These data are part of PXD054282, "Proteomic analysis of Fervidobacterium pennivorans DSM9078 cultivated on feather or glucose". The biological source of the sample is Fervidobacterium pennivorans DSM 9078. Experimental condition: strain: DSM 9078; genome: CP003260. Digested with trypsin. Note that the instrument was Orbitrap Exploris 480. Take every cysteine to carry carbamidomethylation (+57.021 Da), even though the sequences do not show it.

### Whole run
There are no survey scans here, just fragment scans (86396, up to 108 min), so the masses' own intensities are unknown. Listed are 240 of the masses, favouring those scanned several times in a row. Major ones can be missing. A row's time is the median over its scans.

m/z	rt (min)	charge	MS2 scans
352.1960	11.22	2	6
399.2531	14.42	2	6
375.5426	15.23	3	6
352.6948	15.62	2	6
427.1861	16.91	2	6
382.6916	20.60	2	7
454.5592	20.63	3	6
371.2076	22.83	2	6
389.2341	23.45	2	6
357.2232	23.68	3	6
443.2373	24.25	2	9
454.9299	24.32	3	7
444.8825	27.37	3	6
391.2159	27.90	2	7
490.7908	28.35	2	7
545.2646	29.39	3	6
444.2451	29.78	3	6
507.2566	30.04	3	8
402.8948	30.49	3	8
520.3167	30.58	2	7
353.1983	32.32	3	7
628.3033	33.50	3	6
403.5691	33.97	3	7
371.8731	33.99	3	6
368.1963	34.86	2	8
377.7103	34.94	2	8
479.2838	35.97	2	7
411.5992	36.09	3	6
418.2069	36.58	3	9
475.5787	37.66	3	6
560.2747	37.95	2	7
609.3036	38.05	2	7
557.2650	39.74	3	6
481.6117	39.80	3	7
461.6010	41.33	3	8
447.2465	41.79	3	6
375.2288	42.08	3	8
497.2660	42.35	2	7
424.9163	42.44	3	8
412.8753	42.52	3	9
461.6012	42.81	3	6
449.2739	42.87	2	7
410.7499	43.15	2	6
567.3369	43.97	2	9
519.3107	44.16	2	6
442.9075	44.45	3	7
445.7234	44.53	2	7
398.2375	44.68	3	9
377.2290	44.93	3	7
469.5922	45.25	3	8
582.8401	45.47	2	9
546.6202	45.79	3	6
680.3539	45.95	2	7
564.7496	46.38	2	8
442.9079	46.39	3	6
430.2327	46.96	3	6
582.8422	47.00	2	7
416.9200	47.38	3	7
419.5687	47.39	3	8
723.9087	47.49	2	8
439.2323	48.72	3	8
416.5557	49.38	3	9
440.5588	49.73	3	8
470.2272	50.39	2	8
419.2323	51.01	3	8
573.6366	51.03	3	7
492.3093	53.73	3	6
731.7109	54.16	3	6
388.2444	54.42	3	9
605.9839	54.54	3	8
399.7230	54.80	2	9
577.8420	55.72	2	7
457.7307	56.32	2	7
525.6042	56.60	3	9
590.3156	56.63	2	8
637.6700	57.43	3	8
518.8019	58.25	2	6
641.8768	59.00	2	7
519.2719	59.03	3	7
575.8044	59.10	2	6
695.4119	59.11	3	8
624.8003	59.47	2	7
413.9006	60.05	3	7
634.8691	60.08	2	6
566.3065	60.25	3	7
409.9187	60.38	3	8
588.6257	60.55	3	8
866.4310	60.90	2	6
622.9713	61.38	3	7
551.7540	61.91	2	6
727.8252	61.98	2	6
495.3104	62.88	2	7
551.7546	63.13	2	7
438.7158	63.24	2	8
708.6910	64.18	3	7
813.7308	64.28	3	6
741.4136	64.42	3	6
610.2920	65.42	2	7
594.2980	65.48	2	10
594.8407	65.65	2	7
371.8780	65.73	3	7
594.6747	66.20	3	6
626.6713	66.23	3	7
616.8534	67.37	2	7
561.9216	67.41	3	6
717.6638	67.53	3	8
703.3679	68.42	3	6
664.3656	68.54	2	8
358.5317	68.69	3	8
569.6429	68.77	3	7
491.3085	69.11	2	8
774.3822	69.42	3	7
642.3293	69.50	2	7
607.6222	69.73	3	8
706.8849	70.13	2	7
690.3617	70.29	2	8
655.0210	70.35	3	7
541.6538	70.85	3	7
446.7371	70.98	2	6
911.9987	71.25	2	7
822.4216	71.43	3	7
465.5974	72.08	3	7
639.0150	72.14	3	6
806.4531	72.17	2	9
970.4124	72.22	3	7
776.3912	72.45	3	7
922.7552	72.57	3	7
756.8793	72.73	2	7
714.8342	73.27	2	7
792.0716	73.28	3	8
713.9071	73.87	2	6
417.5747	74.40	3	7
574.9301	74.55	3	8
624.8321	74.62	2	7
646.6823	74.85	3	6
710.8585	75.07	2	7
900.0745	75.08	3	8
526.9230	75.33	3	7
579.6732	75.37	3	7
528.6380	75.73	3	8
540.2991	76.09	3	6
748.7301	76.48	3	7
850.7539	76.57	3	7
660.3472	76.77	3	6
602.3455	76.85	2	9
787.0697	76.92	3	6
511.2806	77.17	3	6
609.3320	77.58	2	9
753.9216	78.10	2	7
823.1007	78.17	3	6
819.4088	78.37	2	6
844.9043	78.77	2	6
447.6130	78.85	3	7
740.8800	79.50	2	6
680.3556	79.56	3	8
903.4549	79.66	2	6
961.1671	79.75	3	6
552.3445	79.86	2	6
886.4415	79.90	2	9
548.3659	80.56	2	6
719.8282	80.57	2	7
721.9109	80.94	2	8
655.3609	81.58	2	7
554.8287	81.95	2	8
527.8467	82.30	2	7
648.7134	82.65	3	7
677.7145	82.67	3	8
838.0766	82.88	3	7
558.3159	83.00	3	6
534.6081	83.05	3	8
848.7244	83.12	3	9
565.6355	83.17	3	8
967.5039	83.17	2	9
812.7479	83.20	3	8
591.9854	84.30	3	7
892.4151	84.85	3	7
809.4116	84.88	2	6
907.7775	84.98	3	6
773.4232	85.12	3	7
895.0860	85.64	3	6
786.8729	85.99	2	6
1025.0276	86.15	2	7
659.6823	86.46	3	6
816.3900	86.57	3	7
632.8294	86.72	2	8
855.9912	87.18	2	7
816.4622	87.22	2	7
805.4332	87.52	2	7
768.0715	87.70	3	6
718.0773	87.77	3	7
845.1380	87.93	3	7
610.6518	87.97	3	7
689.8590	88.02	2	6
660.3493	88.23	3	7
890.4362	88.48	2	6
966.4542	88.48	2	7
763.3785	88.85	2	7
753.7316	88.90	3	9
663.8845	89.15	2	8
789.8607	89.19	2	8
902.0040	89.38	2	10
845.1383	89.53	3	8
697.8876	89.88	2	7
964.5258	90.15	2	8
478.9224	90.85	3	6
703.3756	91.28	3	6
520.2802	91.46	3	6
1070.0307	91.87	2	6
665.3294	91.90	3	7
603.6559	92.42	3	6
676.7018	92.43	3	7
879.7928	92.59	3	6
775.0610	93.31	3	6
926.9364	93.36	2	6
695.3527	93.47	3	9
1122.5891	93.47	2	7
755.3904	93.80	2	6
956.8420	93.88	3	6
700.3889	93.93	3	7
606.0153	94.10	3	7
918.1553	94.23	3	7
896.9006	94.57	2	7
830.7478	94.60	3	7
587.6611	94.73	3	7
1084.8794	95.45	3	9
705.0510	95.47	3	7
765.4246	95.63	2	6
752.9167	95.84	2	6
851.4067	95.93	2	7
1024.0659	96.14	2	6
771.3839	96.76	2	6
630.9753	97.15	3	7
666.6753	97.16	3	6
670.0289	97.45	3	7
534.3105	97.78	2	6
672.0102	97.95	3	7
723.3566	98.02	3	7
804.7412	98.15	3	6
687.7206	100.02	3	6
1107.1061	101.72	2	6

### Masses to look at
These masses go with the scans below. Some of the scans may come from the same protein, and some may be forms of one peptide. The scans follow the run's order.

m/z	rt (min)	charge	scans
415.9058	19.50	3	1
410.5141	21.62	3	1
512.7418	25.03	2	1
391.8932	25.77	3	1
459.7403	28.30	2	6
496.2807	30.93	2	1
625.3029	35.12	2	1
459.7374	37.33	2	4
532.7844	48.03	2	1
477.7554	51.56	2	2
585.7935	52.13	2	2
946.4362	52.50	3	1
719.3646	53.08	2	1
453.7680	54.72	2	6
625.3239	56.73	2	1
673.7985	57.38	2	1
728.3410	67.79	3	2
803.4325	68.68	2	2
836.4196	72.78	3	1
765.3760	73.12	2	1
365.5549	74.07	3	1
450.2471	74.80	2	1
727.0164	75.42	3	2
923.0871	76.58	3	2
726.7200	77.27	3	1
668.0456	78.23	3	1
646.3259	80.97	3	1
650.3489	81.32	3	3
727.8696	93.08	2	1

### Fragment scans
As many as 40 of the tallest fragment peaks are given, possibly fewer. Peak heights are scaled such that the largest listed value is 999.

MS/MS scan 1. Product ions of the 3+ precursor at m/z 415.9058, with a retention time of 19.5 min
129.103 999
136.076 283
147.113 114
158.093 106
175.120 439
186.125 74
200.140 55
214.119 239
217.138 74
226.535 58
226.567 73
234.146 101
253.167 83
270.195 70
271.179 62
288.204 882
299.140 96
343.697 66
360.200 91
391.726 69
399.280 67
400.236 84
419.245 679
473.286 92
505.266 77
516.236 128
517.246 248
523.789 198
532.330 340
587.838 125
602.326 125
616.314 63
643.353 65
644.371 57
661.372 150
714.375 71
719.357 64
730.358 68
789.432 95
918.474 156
Ions assigned: 175.12 y1; 288.20 y2; 419.25 y3; 532.33 y4; 661.37 y5; 789.43 y6; 918.47 y7; 523.79 y8++; 587.84 y9++; 200.14 b2; 714.38 b6; 158.09 y1-NH3; 270.20 y2-H2O; 271.18 y2-NH3
Top candidate: AKKEQEIMLR
Posterior probability: 99%
Protein: ATP-binding protein (Ferpe_1580, H9UDQ1)

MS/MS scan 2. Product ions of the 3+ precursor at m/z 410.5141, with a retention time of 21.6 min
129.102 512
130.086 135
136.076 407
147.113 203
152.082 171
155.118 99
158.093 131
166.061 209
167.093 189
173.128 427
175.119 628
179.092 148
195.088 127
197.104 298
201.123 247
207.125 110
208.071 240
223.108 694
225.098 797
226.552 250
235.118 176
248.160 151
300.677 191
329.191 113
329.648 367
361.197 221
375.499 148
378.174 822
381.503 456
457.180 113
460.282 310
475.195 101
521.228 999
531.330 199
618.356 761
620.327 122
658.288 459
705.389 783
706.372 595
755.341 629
Ions assigned: no ion series assigned
Top candidate: unidentified

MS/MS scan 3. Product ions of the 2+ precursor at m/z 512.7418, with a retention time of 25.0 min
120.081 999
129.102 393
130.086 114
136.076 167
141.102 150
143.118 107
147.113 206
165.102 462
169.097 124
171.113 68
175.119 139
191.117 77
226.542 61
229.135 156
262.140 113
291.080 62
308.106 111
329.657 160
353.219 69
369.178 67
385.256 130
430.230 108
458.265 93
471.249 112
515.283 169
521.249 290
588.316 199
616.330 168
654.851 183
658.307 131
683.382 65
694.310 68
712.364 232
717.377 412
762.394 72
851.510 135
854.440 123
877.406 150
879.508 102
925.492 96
Ions assigned: 147.11 y1; 262.14 y2; 458.27 y4; 515.28 y5; 616.33 y6; 717.38 y7; 877.41 y8; 308.11 b2; 129.10 y1-H2O; 130.09 y1-NH3; 369.18 internal-GPVD; 120.08 Imm-F
Top candidate: FCTTGPVDK
Posterior probability: 99%
Protein: ATP-binding protein (Ferpe_1580, H9UDQ1)
Apparently also in the isolation window: IDQGRLPVHGSMAR, charge 3, m/z 512.94; its peaks: 175.12 y1; 521.25 y5; 658.31 y6; 683.38 b6; 879.51 b8

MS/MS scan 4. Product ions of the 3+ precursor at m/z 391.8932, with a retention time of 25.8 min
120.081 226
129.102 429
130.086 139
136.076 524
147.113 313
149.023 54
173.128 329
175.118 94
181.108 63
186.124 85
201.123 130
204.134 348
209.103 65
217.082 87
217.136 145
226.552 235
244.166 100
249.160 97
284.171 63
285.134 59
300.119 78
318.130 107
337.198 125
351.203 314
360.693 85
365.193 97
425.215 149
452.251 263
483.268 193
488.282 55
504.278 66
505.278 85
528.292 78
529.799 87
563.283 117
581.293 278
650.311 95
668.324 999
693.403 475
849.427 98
Ions assigned: no ion series assigned
Top candidate: no confident match

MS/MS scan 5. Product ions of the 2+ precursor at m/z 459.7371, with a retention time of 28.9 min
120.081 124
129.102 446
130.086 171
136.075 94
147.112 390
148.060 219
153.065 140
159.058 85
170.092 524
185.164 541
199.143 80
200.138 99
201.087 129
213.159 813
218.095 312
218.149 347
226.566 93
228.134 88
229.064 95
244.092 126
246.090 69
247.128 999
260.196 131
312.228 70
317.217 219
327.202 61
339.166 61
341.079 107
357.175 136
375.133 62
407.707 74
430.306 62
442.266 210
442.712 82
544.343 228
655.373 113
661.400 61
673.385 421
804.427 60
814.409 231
Ions assigned: 147.11 y1; 218.15 y2; 317.22 y3; 430.31 y4; 544.34 y5; 673.39 y6; 804.43 y7; 246.09 b2; 375.13 b3; 129.10 y1-H2O; 130.09 y1-NH3; 200.14 y2-H2O; 655.37 y6-H2O; 229.06 b2-NH3; 218.10 a2; 327.20 internal-NIV; 339.17 internal-ENI-H2O; 357.18 internal-ENI
Top candidate: NMENIVAK
Posterior probability: 99%
Protein: ATP-binding protein (Ferpe_1580, H9UDQ1)

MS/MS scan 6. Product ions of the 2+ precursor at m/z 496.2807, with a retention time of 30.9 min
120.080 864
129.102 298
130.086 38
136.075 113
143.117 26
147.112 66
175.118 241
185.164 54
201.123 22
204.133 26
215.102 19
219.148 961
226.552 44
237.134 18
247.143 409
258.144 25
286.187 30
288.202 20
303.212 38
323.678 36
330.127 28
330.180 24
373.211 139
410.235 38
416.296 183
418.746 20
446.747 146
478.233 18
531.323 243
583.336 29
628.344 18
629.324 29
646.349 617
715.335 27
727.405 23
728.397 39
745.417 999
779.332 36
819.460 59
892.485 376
Ions assigned: 175.12 y1; 303.21 y2; 416.30 y3; 531.32 y4; 646.35 y5; 323.68 y5++; 745.42 y6; 373.21 y6++; 892.49 y7; 446.75 y7++; 247.14 b2; 286.19 y2-NH3; 628.34 y5-H2O; 629.32 y5-NH3; 727.41 y6-H2O; 728.40 y6-NH3; 219.15 a2; 215.10 internal-VD; 330.13 internal-VDD; 120.08 Imm-F
Top candidate: VFVDDIKR
Posterior probability: 99%
Protein: ATP-binding protein (Ferpe_1580, H9UDQ1)

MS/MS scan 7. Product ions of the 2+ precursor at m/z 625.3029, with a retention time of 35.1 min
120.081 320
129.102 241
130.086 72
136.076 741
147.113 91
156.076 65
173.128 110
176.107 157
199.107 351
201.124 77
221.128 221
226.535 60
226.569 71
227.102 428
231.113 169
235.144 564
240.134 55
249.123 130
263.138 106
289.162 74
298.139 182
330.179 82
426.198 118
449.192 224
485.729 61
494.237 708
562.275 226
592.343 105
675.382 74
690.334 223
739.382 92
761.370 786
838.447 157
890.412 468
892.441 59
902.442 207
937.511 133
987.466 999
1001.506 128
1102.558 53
Ions assigned: 289.16 y3; 449.19 y4; 562.28 y5; 690.33 y6; 761.37 y7; 890.41 y8; 987.47 y9; 494.24 y9++; 263.14 b2; 235.14 a2; 199.11 internal-PE-CO; 227.10 internal-PE; 298.14 internal-PEA; 426.20 internal-PEAQ; 136.08 Imm-Y
Top candidate: VYPEAQICGGR
Posterior probability: 99%
Protein: ATP-binding protein (Ferpe_1580, H9UDQ1)

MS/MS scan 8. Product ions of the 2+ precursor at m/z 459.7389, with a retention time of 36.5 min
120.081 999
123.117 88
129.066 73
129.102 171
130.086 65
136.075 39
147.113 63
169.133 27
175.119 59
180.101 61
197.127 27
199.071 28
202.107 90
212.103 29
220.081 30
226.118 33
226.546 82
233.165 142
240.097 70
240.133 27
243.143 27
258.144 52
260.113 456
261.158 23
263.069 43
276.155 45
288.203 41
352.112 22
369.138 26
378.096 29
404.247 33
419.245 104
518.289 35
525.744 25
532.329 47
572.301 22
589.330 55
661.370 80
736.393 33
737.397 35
Relative to scan 1, the neutral mass is about 327.23 Da lighter. The peaks in common include that scan's y1, y2, y3, y4 and y5.
Ions assigned: 175.12 y1; 288.20 y2; 419.25 y3; 532.33 y4; 661.37 y5; 240.10 b2-H2O; 369.14 b3-H2O
Top candidate: EQEIMLR
Posterior probability: 90%
Protein: ATP-binding protein (Ferpe_1580, H9UDQ1)

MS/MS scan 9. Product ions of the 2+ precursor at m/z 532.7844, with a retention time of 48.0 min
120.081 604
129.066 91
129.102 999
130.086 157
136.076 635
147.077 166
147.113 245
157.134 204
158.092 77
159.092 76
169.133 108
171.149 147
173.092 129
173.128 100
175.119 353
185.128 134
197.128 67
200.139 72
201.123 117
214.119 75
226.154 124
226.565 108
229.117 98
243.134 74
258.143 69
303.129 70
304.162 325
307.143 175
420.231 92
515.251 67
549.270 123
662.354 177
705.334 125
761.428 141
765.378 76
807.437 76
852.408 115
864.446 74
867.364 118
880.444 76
Ions assigned: 147.11 y1; 880.44 y7; 185.13 b2; 129.10 y1-H2O; 130.09 y1-NH3; 157.13 a2; 136.08 Imm-Y
Top candidate: LAYDLVENK
Posterior probability: 30%
Alternatives: none of these, probability 70%
Protein: ATP-binding protein (Ferpe_1580, H9UDQ1), if the peptide is right

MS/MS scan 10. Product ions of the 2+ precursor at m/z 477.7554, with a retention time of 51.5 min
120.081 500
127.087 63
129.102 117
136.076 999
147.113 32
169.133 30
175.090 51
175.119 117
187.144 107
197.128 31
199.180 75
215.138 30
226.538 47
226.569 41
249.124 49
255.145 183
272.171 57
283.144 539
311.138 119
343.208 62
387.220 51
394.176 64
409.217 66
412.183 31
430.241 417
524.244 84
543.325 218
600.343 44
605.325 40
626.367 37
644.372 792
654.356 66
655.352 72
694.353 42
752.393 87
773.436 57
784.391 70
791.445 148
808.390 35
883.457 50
Ions assigned: 175.12 y1; 272.17 y2; 343.21 y3; 430.24 y4; 543.33 y5; 644.37 y6; 791.45 y7; 311.14 b2; 412.18 b3; 255.15 y2-NH3; 626.37 y6-H2O; 773.44 y7-H2O; 387.22 y7-H2O++; 394.18 b3-H2O; 283.14 a2; 187.14 internal-TI-CO; 197.13 internal-TI-H2O; 215.14 internal-TI; 249.12 internal-FT; 120.08 Imm-F; 136.08 Imm-Y
Top candidate: YFTISAPR
Posterior probability: 99%
Protein: ATP-binding protein (Ferpe_1580, H9UDQ1)

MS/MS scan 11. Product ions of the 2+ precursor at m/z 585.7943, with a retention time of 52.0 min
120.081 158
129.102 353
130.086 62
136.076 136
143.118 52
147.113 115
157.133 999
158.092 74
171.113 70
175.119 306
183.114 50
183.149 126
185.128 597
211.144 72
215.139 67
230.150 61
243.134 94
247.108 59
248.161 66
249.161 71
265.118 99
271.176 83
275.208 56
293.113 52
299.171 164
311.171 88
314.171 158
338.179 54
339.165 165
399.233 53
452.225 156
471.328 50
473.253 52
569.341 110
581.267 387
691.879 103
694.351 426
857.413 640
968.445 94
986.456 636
Ions assigned: 175.12 y1; 338.18 y2; 452.23 y3; 581.27 y4; 694.35 y5; 857.41 y6; 986.46 y7; 185.13 b2; 314.17 b3; 158.09 y1-NH3; 339.17 y5-NH3++; 968.45 y7-H2O; 157.13 a2; 215.14 internal-LE-CO; 243.13 internal-LE; 265.12 internal-EY-CO; 293.11 internal-EY; 136.08 Imm-Y
Top candidate: ALEYIENYR
Posterior probability: 99%
Protein: ATP-binding protein (Ferpe_1580, H9UDQ1)

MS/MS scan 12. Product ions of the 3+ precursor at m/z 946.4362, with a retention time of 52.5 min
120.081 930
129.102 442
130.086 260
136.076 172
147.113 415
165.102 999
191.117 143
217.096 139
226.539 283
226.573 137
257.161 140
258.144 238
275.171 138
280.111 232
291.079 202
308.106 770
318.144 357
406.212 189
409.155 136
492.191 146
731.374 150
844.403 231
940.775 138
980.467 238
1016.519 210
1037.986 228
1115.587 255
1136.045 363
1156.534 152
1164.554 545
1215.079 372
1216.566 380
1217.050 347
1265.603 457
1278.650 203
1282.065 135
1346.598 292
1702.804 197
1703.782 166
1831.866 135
Ions assigned: 147.11 y1; 275.17 y2; 406.21 y3; 731.37 y6; 1016.52 y8; 1115.59 y9; 1278.65 y10; 1702.80 y13; 980.47 y15++; 1037.99 y16++; 1136.05 y18++; 1164.55 y19++; 1215.08 y20++; 1265.60 y21++; 308.11 b2; 409.16 b3; 1282.07 b21++; 129.10 y1-H2O; 130.09 y1-NH3; 257.16 y2-H2O; 258.14 y2-NH3; 492.19 b4-H2O; 280.11 a2; 120.08 Imm-F; 136.08 Imm-Y
Top candidate: FCTTGPVDKETCYYVERPVEMQK
Posterior probability: 99%
Protein: ATP-binding protein (Ferpe_1580, H9UDQ1)

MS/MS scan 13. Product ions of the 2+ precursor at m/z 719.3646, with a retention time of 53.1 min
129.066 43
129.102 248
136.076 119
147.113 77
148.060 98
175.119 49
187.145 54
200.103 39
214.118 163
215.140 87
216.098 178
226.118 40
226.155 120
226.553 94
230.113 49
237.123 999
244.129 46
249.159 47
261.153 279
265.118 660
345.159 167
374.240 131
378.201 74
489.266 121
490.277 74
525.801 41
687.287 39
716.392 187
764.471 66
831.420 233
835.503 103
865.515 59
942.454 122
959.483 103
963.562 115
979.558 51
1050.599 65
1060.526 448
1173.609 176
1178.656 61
Ions assigned: 147.11 y1; 261.15 y2; 374.24 y3; 489.27 y4; 716.39 y7; 831.42 y8; 959.48 y9; 1060.53 y10; 1173.61 y11; 265.12 b2; 378.20 b3; 129.10 y1-H2O; 244.13 y2-NH3; 942.45 y9-NH3; 237.12 a2; 187.15 internal-IT-CO; 215.14 internal-IT; 230.11 internal-TQ; 136.08 Imm-Y
Top candidate: TYITQDGGIDLNK
Posterior probability: 99%
Protein: ATP-binding protein (Ferpe_1580, H9UDQ1)

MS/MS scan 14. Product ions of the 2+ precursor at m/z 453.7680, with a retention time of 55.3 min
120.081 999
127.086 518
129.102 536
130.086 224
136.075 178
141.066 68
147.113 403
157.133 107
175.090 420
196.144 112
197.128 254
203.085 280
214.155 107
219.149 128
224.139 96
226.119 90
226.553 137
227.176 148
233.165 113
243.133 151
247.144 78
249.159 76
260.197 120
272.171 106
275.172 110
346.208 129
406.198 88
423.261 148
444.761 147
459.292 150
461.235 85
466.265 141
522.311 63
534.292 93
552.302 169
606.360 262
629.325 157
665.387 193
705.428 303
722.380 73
Ions assigned: 147.11 y1; 260.20 y2; 423.26 y3; 552.30 y4; 665.39 y5; 129.10 y1-H2O; 130.09 y1-NH3; 534.29 y4-H2O; 224.14 b2-H2O; 466.27 b4-H2O; 629.33 b5-H2O; 214.16 a2; 444.76 parent-H2O++; 406.20 internal-LEY; 136.08 Imm-Y
Top candidate: QLLEYIK
Posterior probability: 99%
Protein: ATP-binding protein (Ferpe_1580, H9UDQ1)
Apparently also in the isolation window: AMVFLAGAK, charge 2, m/z 454.26; its peaks: 203.09 b2; 275.17 y3; 346.21 y4; 459.29 y5; 606.36 y6; 705.43 y7

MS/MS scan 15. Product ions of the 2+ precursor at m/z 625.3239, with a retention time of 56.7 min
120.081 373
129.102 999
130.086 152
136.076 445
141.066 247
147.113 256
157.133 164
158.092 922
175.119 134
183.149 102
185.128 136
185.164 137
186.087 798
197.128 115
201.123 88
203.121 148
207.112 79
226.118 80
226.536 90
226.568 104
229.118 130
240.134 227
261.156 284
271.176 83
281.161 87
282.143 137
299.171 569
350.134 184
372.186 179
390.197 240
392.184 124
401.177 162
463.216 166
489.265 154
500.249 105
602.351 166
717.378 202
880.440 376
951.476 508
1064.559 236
Ions assigned: 147.11 y1; 261.16 y2; 390.20 y3; 489.27 y4; 602.35 y5; 717.38 y6; 880.44 y7; 951.48 y8; 1064.56 y9; 186.09 b2; 299.17 b3; 129.10 y1-H2O; 130.09 y1-NH3; 372.19 y3-H2O; 281.16 b3-H2O; 282.14 b3-NH3; 158.09 a2; 271.18 a3; 157.13 internal-AL-CO; 185.13 internal-AL; 201.12 internal-DL-CO; 229.12 internal-DL; 350.13 internal-AYD; 392.18 internal-YDL; 463.22 internal-LAYD; 136.08 Imm-Y
Top candidate: NALAYDLVENK
Posterior probability: 99%
Protein: ATP-binding protein (Ferpe_1580, H9UDQ1)

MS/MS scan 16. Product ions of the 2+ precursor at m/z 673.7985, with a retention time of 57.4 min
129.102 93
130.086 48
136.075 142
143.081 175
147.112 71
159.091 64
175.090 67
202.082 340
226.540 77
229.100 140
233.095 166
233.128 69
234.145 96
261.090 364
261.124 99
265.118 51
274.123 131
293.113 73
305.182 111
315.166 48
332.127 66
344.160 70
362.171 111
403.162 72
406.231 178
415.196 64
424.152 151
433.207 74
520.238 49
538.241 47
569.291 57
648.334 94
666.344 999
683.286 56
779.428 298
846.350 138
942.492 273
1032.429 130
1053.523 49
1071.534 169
Ions assigned: 147.11 y1; 683.29 y5; 846.35 y6; 1032.43 y7; 202.08 b2; 315.17 b3; 129.10 y1-H2O; 130.09 y1-NH3; 136.08 Imm-Y; 159.09 Imm-W
Top candidate: SNIWYDEYEK
Posterior probability: 99%
Protein: ATP-binding protein (Ferpe_1580, H9UDQ1)
Apparently also in the isolation window: AAMEYLPYTASK, charge 2, m/z 672.83; its peaks: 143.08 b2; 234.15 y2; 274.12 b3; 305.18 y3; 403.16 b4; 406.23 y4; 569.29 y5; 666.34 y6; 779.43 y7; 942.49 y8; 1071.53 y9

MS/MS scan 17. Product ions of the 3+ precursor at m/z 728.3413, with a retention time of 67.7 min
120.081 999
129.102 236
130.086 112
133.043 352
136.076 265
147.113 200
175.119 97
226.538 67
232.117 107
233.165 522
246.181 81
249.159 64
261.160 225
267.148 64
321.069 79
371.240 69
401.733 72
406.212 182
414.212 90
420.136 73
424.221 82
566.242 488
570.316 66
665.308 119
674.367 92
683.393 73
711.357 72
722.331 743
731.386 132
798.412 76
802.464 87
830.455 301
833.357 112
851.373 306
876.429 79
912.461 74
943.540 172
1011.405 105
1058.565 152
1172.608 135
Ions assigned: 147.11 y1; 246.18 y2; 406.21 y3; 566.24 y4; 665.31 y5; 722.33 y6; 851.37 y7; 1011.41 y8; 261.16 b2; 424.22 b3; 674.37 b5; 731.39 b6; 830.46 b7; 943.54 b8; 1058.57 b9; 1172.61 b10; 129.10 y1-H2O; 130.09 y1-NH3; 833.36 y7-H2O; 233.17 a2; 802.46 a7; 321.07 internal-CC; 414.21 internal-YLH; 420.14 internal-VCC; 120.08 Imm-F; 133.04 Imm-C(cam); 136.08 Imm-Y
Top candidate: FLYLHGVIDNCEGVCCVK
Posterior probability: 99%
Protein: ATP-binding protein (Ferpe_1580, H9UDQ1)

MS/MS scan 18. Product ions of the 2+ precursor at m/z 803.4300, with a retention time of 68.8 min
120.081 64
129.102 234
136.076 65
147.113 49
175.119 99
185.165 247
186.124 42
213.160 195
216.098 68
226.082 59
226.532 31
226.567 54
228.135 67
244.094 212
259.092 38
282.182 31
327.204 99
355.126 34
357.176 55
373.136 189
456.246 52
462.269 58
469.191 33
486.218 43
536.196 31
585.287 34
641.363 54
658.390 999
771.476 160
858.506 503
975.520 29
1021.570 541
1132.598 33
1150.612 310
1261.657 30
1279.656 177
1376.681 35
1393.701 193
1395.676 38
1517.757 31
Ions assigned: 175.12 y1; 462.27 y4; 658.39 y6; 771.48 y7; 858.51 y8; 1021.57 y9; 1150.61 y10; 1279.66 y11; 1393.70 y12; 213.16 b2; 327.20 b3; 456.25 b4; 585.29 b5; 641.36 y6-NH3; 1132.60 y10-H2O; 1376.68 y12-NH3; 185.17 a2; 216.10 internal-NE-CO; 226.08 internal-NE-H2O; 228.14 internal-LN; 244.09 internal-NE; 259.09 internal-EE; 355.13 internal-NEE-H2O; 357.18 internal-LNE; 373.14 internal-NEE; 486.22 internal-LNEE; 536.20 internal-NEEY; 136.08 Imm-Y
Top candidate: VLNEEYSIPVSSLR
Posterior probability: 99%
Protein: Phosphoribosylformylglycinamidine synthase subunit PurS (purS, H9UD57)

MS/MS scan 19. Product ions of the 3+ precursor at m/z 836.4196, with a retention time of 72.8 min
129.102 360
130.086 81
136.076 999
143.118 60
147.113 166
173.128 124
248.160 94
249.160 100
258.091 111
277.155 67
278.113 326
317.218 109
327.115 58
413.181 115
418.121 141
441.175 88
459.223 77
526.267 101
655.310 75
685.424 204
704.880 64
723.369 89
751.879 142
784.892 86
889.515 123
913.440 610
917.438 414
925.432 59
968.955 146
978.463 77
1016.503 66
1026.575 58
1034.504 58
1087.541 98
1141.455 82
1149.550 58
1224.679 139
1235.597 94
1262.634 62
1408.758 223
Ions assigned: 147.11 y1; 317.22 y3; 917.44 y8; 459.22 y8++; 1016.50 y9; 1087.54 y10; 129.10 y1-H2O; 130.09 y1-NH3; 173.13 a2; 136.08 Imm-Y
Top candidate: SIKWDYGKDVDIAVPENMEGIK
Posterior probability: 60%
Alternatives: none of these, probability 40%
Protein: ATP-binding protein (Ferpe_1580, H9UDQ1), if the peptide is right

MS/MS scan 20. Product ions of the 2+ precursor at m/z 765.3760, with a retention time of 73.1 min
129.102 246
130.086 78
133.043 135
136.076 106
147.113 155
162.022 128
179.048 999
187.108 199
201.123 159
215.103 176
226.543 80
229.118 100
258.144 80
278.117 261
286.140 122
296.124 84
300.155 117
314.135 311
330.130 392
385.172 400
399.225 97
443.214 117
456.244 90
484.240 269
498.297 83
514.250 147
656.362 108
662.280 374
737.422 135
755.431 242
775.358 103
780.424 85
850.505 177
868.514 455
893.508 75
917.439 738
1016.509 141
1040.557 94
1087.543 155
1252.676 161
Ions assigned: 147.11 y1; 917.44 y8; 1016.51 y9; 1087.54 y10; 215.10 b2; 330.13 b3; 443.21 b4; 514.25 b5; 129.10 y1-H2O; 130.09 y1-NH3; 187.11 a2; 300.16 internal-DIA; 399.23 internal-VDIA
Top candidate: DVDIAVPENMEGIK
Posterior probability: 90%
Protein: ATP-binding protein (Ferpe_1580, H9UDQ1)

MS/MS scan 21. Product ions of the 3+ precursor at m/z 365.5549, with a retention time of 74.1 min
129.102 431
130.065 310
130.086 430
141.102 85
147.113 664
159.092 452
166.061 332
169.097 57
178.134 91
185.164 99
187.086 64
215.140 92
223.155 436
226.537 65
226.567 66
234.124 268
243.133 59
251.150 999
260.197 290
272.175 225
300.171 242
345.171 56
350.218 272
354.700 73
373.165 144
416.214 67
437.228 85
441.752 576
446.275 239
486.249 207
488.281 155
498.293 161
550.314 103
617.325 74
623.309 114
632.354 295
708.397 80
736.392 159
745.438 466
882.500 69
Ions assigned: 147.11 y1; 260.20 y2; 446.28 y3; 632.35 y4; 745.44 y5; 882.50 y6; 441.75 y6++; 498.29 y7++; 350.22 b3; 129.10 y1-H2O; 130.09 y1-NH3; 185.16 a2; 223.16 internal-LH-CO; 251.15 internal-LH; 272.18 internal-IW-CO; 300.17 internal-IW; 345.17 internal-WW-CO; 373.17 internal-WW; 437.23 internal-HIW; 486.25 internal-IWW; 550.31 internal-LHIW; 623.31 internal-HIWW; 159.09 Imm-W
Top candidate: VLHIWWIK
Posterior probability: 99%
Protein: ATP-binding protein (Ferpe_1580, H9UDQ1)

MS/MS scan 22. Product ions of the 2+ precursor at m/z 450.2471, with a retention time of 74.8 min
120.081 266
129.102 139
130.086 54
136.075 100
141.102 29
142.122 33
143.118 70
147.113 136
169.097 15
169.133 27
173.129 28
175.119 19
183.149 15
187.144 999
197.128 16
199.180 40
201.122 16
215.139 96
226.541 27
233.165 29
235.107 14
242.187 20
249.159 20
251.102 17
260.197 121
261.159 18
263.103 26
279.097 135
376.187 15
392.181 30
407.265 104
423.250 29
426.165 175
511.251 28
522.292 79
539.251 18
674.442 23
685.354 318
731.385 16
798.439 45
Ions assigned: 147.11 y1; 260.20 y2; 407.27 y3; 522.29 y4; 685.35 y5; 798.44 y6; 215.14 b2; 129.10 y1-H2O; 130.09 y1-NH3; 242.19 y2-H2O; 197.13 b2-H2O; 187.14 a2; 233.17 internal-FL-CO; 235.11 internal-DF-CO; 251.10 internal-YD-CO; 261.16 internal-FL; 263.10 internal-DF; 279.10 internal-YD; 376.19 internal-DFL; 392.18 internal-LYD; 426.17 internal-YDF; 539.25 internal-LYDF; 120.08 Imm-F; 136.08 Imm-Y
Top candidate: TLYDFLK
Posterior probability: 99%
Protein: ATP-binding protein (Ferpe_1580, H9UDQ1)

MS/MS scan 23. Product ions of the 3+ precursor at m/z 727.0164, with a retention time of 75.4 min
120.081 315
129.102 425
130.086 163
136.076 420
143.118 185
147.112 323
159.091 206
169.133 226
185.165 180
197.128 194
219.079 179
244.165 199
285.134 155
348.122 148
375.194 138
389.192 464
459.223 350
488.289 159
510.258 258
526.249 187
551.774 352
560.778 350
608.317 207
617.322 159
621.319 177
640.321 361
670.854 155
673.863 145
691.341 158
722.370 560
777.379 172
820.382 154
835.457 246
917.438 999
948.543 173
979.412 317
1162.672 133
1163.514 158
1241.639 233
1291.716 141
Against scan 20, the neutral mass is about 649.29 Da heavier. Shared peaks include scan 20's y1 and y8. Shifted by that mass: scan 20's b3 to 979.41 (b8 here).
Ions assigned: 147.11 y1; 691.34 y6; 820.38 y7; 917.44 y8; 459.22 y8++; 979.41 b8; 129.10 y1-H2O; 130.09 y1-NH3; 136.08 Imm-Y; 159.09 Imm-W
Top candidate: WDYGKDVDIAVPENMEGIK
Posterior probability: 90%
Protein: ATP-binding protein (Ferpe_1580, H9UDQ1)
Apparently also in the isolation window: HFQNIHIETLILPVSYEK, charge 3, m/z 727.73; its peaks: 285.13 b2; 526.25 y4; 640.32 b5; 722.37 y6; 777.38 b6; 835.46 y7; 948.54 y8; 1162.67 y10; 1291.72 y11

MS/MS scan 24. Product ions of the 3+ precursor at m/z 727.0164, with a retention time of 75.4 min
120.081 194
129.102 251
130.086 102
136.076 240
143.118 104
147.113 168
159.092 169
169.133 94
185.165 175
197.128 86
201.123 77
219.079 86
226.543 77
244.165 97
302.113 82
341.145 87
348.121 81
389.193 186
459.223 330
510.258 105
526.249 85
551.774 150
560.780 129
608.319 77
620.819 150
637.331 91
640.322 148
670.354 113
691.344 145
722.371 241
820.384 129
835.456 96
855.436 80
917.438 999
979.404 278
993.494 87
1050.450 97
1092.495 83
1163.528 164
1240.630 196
The same precursor as scan 23 and at about the same time. Recurring here: scan 23's b8, y1, y6, y7, y8 and y8++.
Ions assigned: 147.11 y1; 691.34 y6; 820.38 y7; 917.44 y8; 459.22 y8++; 302.11 b2; 979.40 b8; 1092.50 b9; 1163.53 b10; 129.10 y1-H2O; 130.09 y1-NH3; 169.13 internal-VP-CO; 197.13 internal-VP; 341.15 internal-PEN; 136.08 Imm-Y; 159.09 Imm-W
Top candidate: WDYGKDVDIAVPENMEGIK
Posterior probability: 90%
Protein: ATP-binding protein (Ferpe_1580, H9UDQ1)
Apparently also in the isolation window: HFQNIHIETLILPVSYEK, charge 3, m/z 727.73; its peaks: 526.25 y4; 640.32 b5; 722.37 y6; 835.46 y7

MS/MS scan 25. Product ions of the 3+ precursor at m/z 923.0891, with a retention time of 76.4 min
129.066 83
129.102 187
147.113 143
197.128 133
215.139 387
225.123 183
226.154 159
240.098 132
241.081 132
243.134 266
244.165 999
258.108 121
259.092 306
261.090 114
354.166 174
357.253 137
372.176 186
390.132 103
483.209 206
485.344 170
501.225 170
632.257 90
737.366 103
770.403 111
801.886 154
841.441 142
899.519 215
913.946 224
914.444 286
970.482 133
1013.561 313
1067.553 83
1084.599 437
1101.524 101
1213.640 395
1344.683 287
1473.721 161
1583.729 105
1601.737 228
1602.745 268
Ions assigned: 147.11 y1; 258.11 b2; 129.10 y1-H2O; 240.10 b2-H2O; 241.08 b2-NH3
Top candidate: EQVYDLLSQHENETGQMFDEQVK
Posterior probability: 60%
Alternatives: none of these, probability 40%
Protein: ATP-binding protein (Ferpe_1580, H9UDQ1), if the peptide is right

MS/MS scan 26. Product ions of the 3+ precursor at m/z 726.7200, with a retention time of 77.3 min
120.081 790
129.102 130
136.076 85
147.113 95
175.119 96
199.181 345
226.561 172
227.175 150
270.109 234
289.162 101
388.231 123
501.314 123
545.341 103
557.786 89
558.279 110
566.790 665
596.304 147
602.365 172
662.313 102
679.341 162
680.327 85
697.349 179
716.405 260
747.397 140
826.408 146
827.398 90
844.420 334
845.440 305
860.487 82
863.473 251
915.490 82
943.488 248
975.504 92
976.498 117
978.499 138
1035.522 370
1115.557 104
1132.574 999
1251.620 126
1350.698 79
Ions assigned: 147.11 y1; 545.34 y4; 747.40 y6; 860.49 y7; 975.50 y8; 1251.62 y10; 1350.70 y11; 845.44 y14++; 976.50 y16++; 227.18 b2; 129.10 y1-H2O; 199.18 a2; 120.08 Imm-F
Top candidate: ILFDPNKVEFDISDERIK
Posterior probability: 99%
Protein: ATP-binding protein (Ferpe_1580, H9UDQ1)

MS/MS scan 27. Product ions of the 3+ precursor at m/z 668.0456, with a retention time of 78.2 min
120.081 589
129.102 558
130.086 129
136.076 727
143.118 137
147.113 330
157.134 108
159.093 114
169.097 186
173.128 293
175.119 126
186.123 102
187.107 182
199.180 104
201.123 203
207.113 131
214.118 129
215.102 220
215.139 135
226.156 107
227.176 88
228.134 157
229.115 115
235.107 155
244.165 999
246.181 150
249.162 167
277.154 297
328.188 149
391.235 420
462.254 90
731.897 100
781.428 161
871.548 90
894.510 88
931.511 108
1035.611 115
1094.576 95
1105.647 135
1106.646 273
Ions assigned: 147.11 y1; 246.18 y2; 731.90 y12++; 781.43 y13++; 894.51 y15++; 215.10 b2; 328.19 b3; 129.10 y1-H2O; 130.09 y1-NH3; 187.11 a2; 136.08 Imm-Y
Top candidate: VDLLVNVNNKEYLIEVK
Posterior probability: 90%
Protein: ATP-binding protein (Ferpe_1580, H9UDQ1)

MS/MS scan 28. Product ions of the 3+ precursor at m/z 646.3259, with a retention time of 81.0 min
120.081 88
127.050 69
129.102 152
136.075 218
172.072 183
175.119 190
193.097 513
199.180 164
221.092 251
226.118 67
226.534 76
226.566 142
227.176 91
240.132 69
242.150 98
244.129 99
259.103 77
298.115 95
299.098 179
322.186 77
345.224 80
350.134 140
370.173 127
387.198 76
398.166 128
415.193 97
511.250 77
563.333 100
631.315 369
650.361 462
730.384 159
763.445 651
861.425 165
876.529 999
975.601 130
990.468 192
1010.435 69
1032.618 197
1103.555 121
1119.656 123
Ions assigned: 175.12 y1; 1010.44 y8; 227.18 b2; 199.18 a2; 120.08 Imm-F
Top candidate: ILFDPNKVEFDISDER
Posterior probability: 60%
Alternatives: none of these, probability 40%
Protein: ATP-binding protein (Ferpe_1580, H9UDQ1), if the peptide is right
Apparently also in the isolation window: GNSGVILSQIFR, charge 2, m/z 645.86; its peaks: 172.07 b2; 259.10 b3; 322.19 y2; 415.19 b5; 563.33 y4; 650.36 y5; 763.45 y6; 876.53 y7; 975.60 y8; 1032.62 y9; 1119.66 y10

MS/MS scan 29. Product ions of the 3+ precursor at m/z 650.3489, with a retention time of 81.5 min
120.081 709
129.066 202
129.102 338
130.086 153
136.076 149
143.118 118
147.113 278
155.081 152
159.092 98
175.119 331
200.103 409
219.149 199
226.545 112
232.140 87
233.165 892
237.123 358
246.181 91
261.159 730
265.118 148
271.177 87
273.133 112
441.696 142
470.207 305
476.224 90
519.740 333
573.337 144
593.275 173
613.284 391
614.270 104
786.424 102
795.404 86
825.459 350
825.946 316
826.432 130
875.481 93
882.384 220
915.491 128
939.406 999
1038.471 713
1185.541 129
Ions assigned: 175.12 y1; 786.42 y14++; 265.12 b2; 915.49 y16-H2O++; 237.12 a2; 136.08 Imm-Y
Top candidate: TYITQDGGIDLNKLLER
Posterior probability: 60%
Alternatives: none of these, probability 40%
Protein: ATP-binding protein (Ferpe_1580, H9UDQ1), if the peptide is right

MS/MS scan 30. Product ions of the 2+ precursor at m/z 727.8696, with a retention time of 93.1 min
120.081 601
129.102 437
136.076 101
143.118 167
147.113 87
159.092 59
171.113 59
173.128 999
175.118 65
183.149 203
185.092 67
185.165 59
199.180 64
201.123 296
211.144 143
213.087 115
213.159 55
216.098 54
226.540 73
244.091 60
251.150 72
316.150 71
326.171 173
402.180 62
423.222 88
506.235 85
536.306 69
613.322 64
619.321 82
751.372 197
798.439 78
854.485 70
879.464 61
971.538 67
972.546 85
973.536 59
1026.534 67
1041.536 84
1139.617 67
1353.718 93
Ions assigned: 147.11 y1; 423.22 y3; 536.31 y4; 798.44 y6; 1041.54 y8; 171.11 b2; 129.10 y1-H2O; 143.12 a2; 506.24 internal-GWYV; 120.08 Imm-F; 136.08 Imm-Y; 159.09 Imm-W
Top candidate: GLNEGWYVIFEK
Posterior probability: 99%
Protein: ATP-binding protein (Ferpe_1580, H9UDQ1)

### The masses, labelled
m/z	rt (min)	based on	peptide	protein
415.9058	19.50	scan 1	AKKEQEIMLR	ATP-binding protein (H9UDQ1)
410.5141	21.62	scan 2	not assigned	-
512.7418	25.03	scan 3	FCTTGPVDK	ATP-binding protein (H9UDQ1)
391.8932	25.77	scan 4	not assigned	-
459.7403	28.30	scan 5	NMENIVAK	ATP-binding protein (H9UDQ1)
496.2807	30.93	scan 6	VFVDDIKR	ATP-binding protein (H9UDQ1)
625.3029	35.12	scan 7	VYPEAQICGGR	ATP-binding protein (H9UDQ1)
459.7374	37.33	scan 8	EQEIMLR	ATP-binding protein (H9UDQ1)
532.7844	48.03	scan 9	LAYDLVENK (only a guess)	ATP-binding protein (H9UDQ1), if the peptide is right
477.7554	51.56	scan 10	YFTISAPR	ATP-binding protein (H9UDQ1)
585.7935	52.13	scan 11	ALEYIENYR	ATP-binding protein (H9UDQ1)
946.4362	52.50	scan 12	FCTTGPVDKETCYYVERPVEMQK	ATP-binding protein (H9UDQ1)
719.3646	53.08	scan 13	TYITQDGGIDLNK	ATP-binding protein (H9UDQ1)
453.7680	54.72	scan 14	QLLEYIK	ATP-binding protein (H9UDQ1)
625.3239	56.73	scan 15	NALAYDLVENK	ATP-binding protein (H9UDQ1)
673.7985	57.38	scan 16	SNIWYDEYEK	ATP-binding protein (H9UDQ1)
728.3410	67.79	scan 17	FLYLHGVIDNCEGVCCVK	ATP-binding protein (H9UDQ1)
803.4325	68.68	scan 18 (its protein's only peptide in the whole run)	VLNEEYSIPVSSLR	purS (rests on one peptide)
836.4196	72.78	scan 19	SIKWDYGKDVDIAVPENMEGIK (uncertain)	ATP-binding protein (H9UDQ1), if the peptide is right
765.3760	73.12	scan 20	DVDIAVPENMEGIK	ATP-binding protein (H9UDQ1)
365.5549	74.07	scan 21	VLHIWWIK	ATP-binding protein (H9UDQ1)
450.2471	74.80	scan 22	TLYDFLK	ATP-binding protein (H9UDQ1)
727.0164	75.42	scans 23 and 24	WDYGKDVDIAVPENMEGIK	ATP-binding protein (H9UDQ1)
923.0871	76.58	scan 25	EQVYDLLSQHENETGQMFDEQVK (uncertain)	ATP-binding protein (H9UDQ1), if the peptide is right
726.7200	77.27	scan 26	ILFDPNKVEFDISDERIK	ATP-binding protein (H9UDQ1)
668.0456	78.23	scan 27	VDLLVNVNNKEYLIEVK	ATP-binding protein (H9UDQ1)
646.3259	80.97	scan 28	ILFDPNKVEFDISDER (uncertain)	ATP-binding protein (H9UDQ1), if the peptide is right
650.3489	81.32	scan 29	TYITQDGGIDLNKLLER (uncertain)	ATP-binding protein (H9UDQ1), if the peptide is right
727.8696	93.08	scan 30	GLNEGWYVIFEK	ATP-binding protein (H9UDQ1)

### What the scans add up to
- Scans 1, 3, 5, 6, 7, 8, 10, 11, 12, 13, 14, 15, 16, 17, 20, 21, 22, 23, 24, 26, 27 and 30: 21 peptides of ATP-binding protein (Ferpe_1580, H9UDQ1). These scans cover residues 4-43, 83-90, 94-112, 234-244, 259-265, 271-324, 356-368, 414-451, 455-461, 464-475 and 491-498 of its 507 residues. Scans 9, 19, 25, 28 and 29 may belong here too.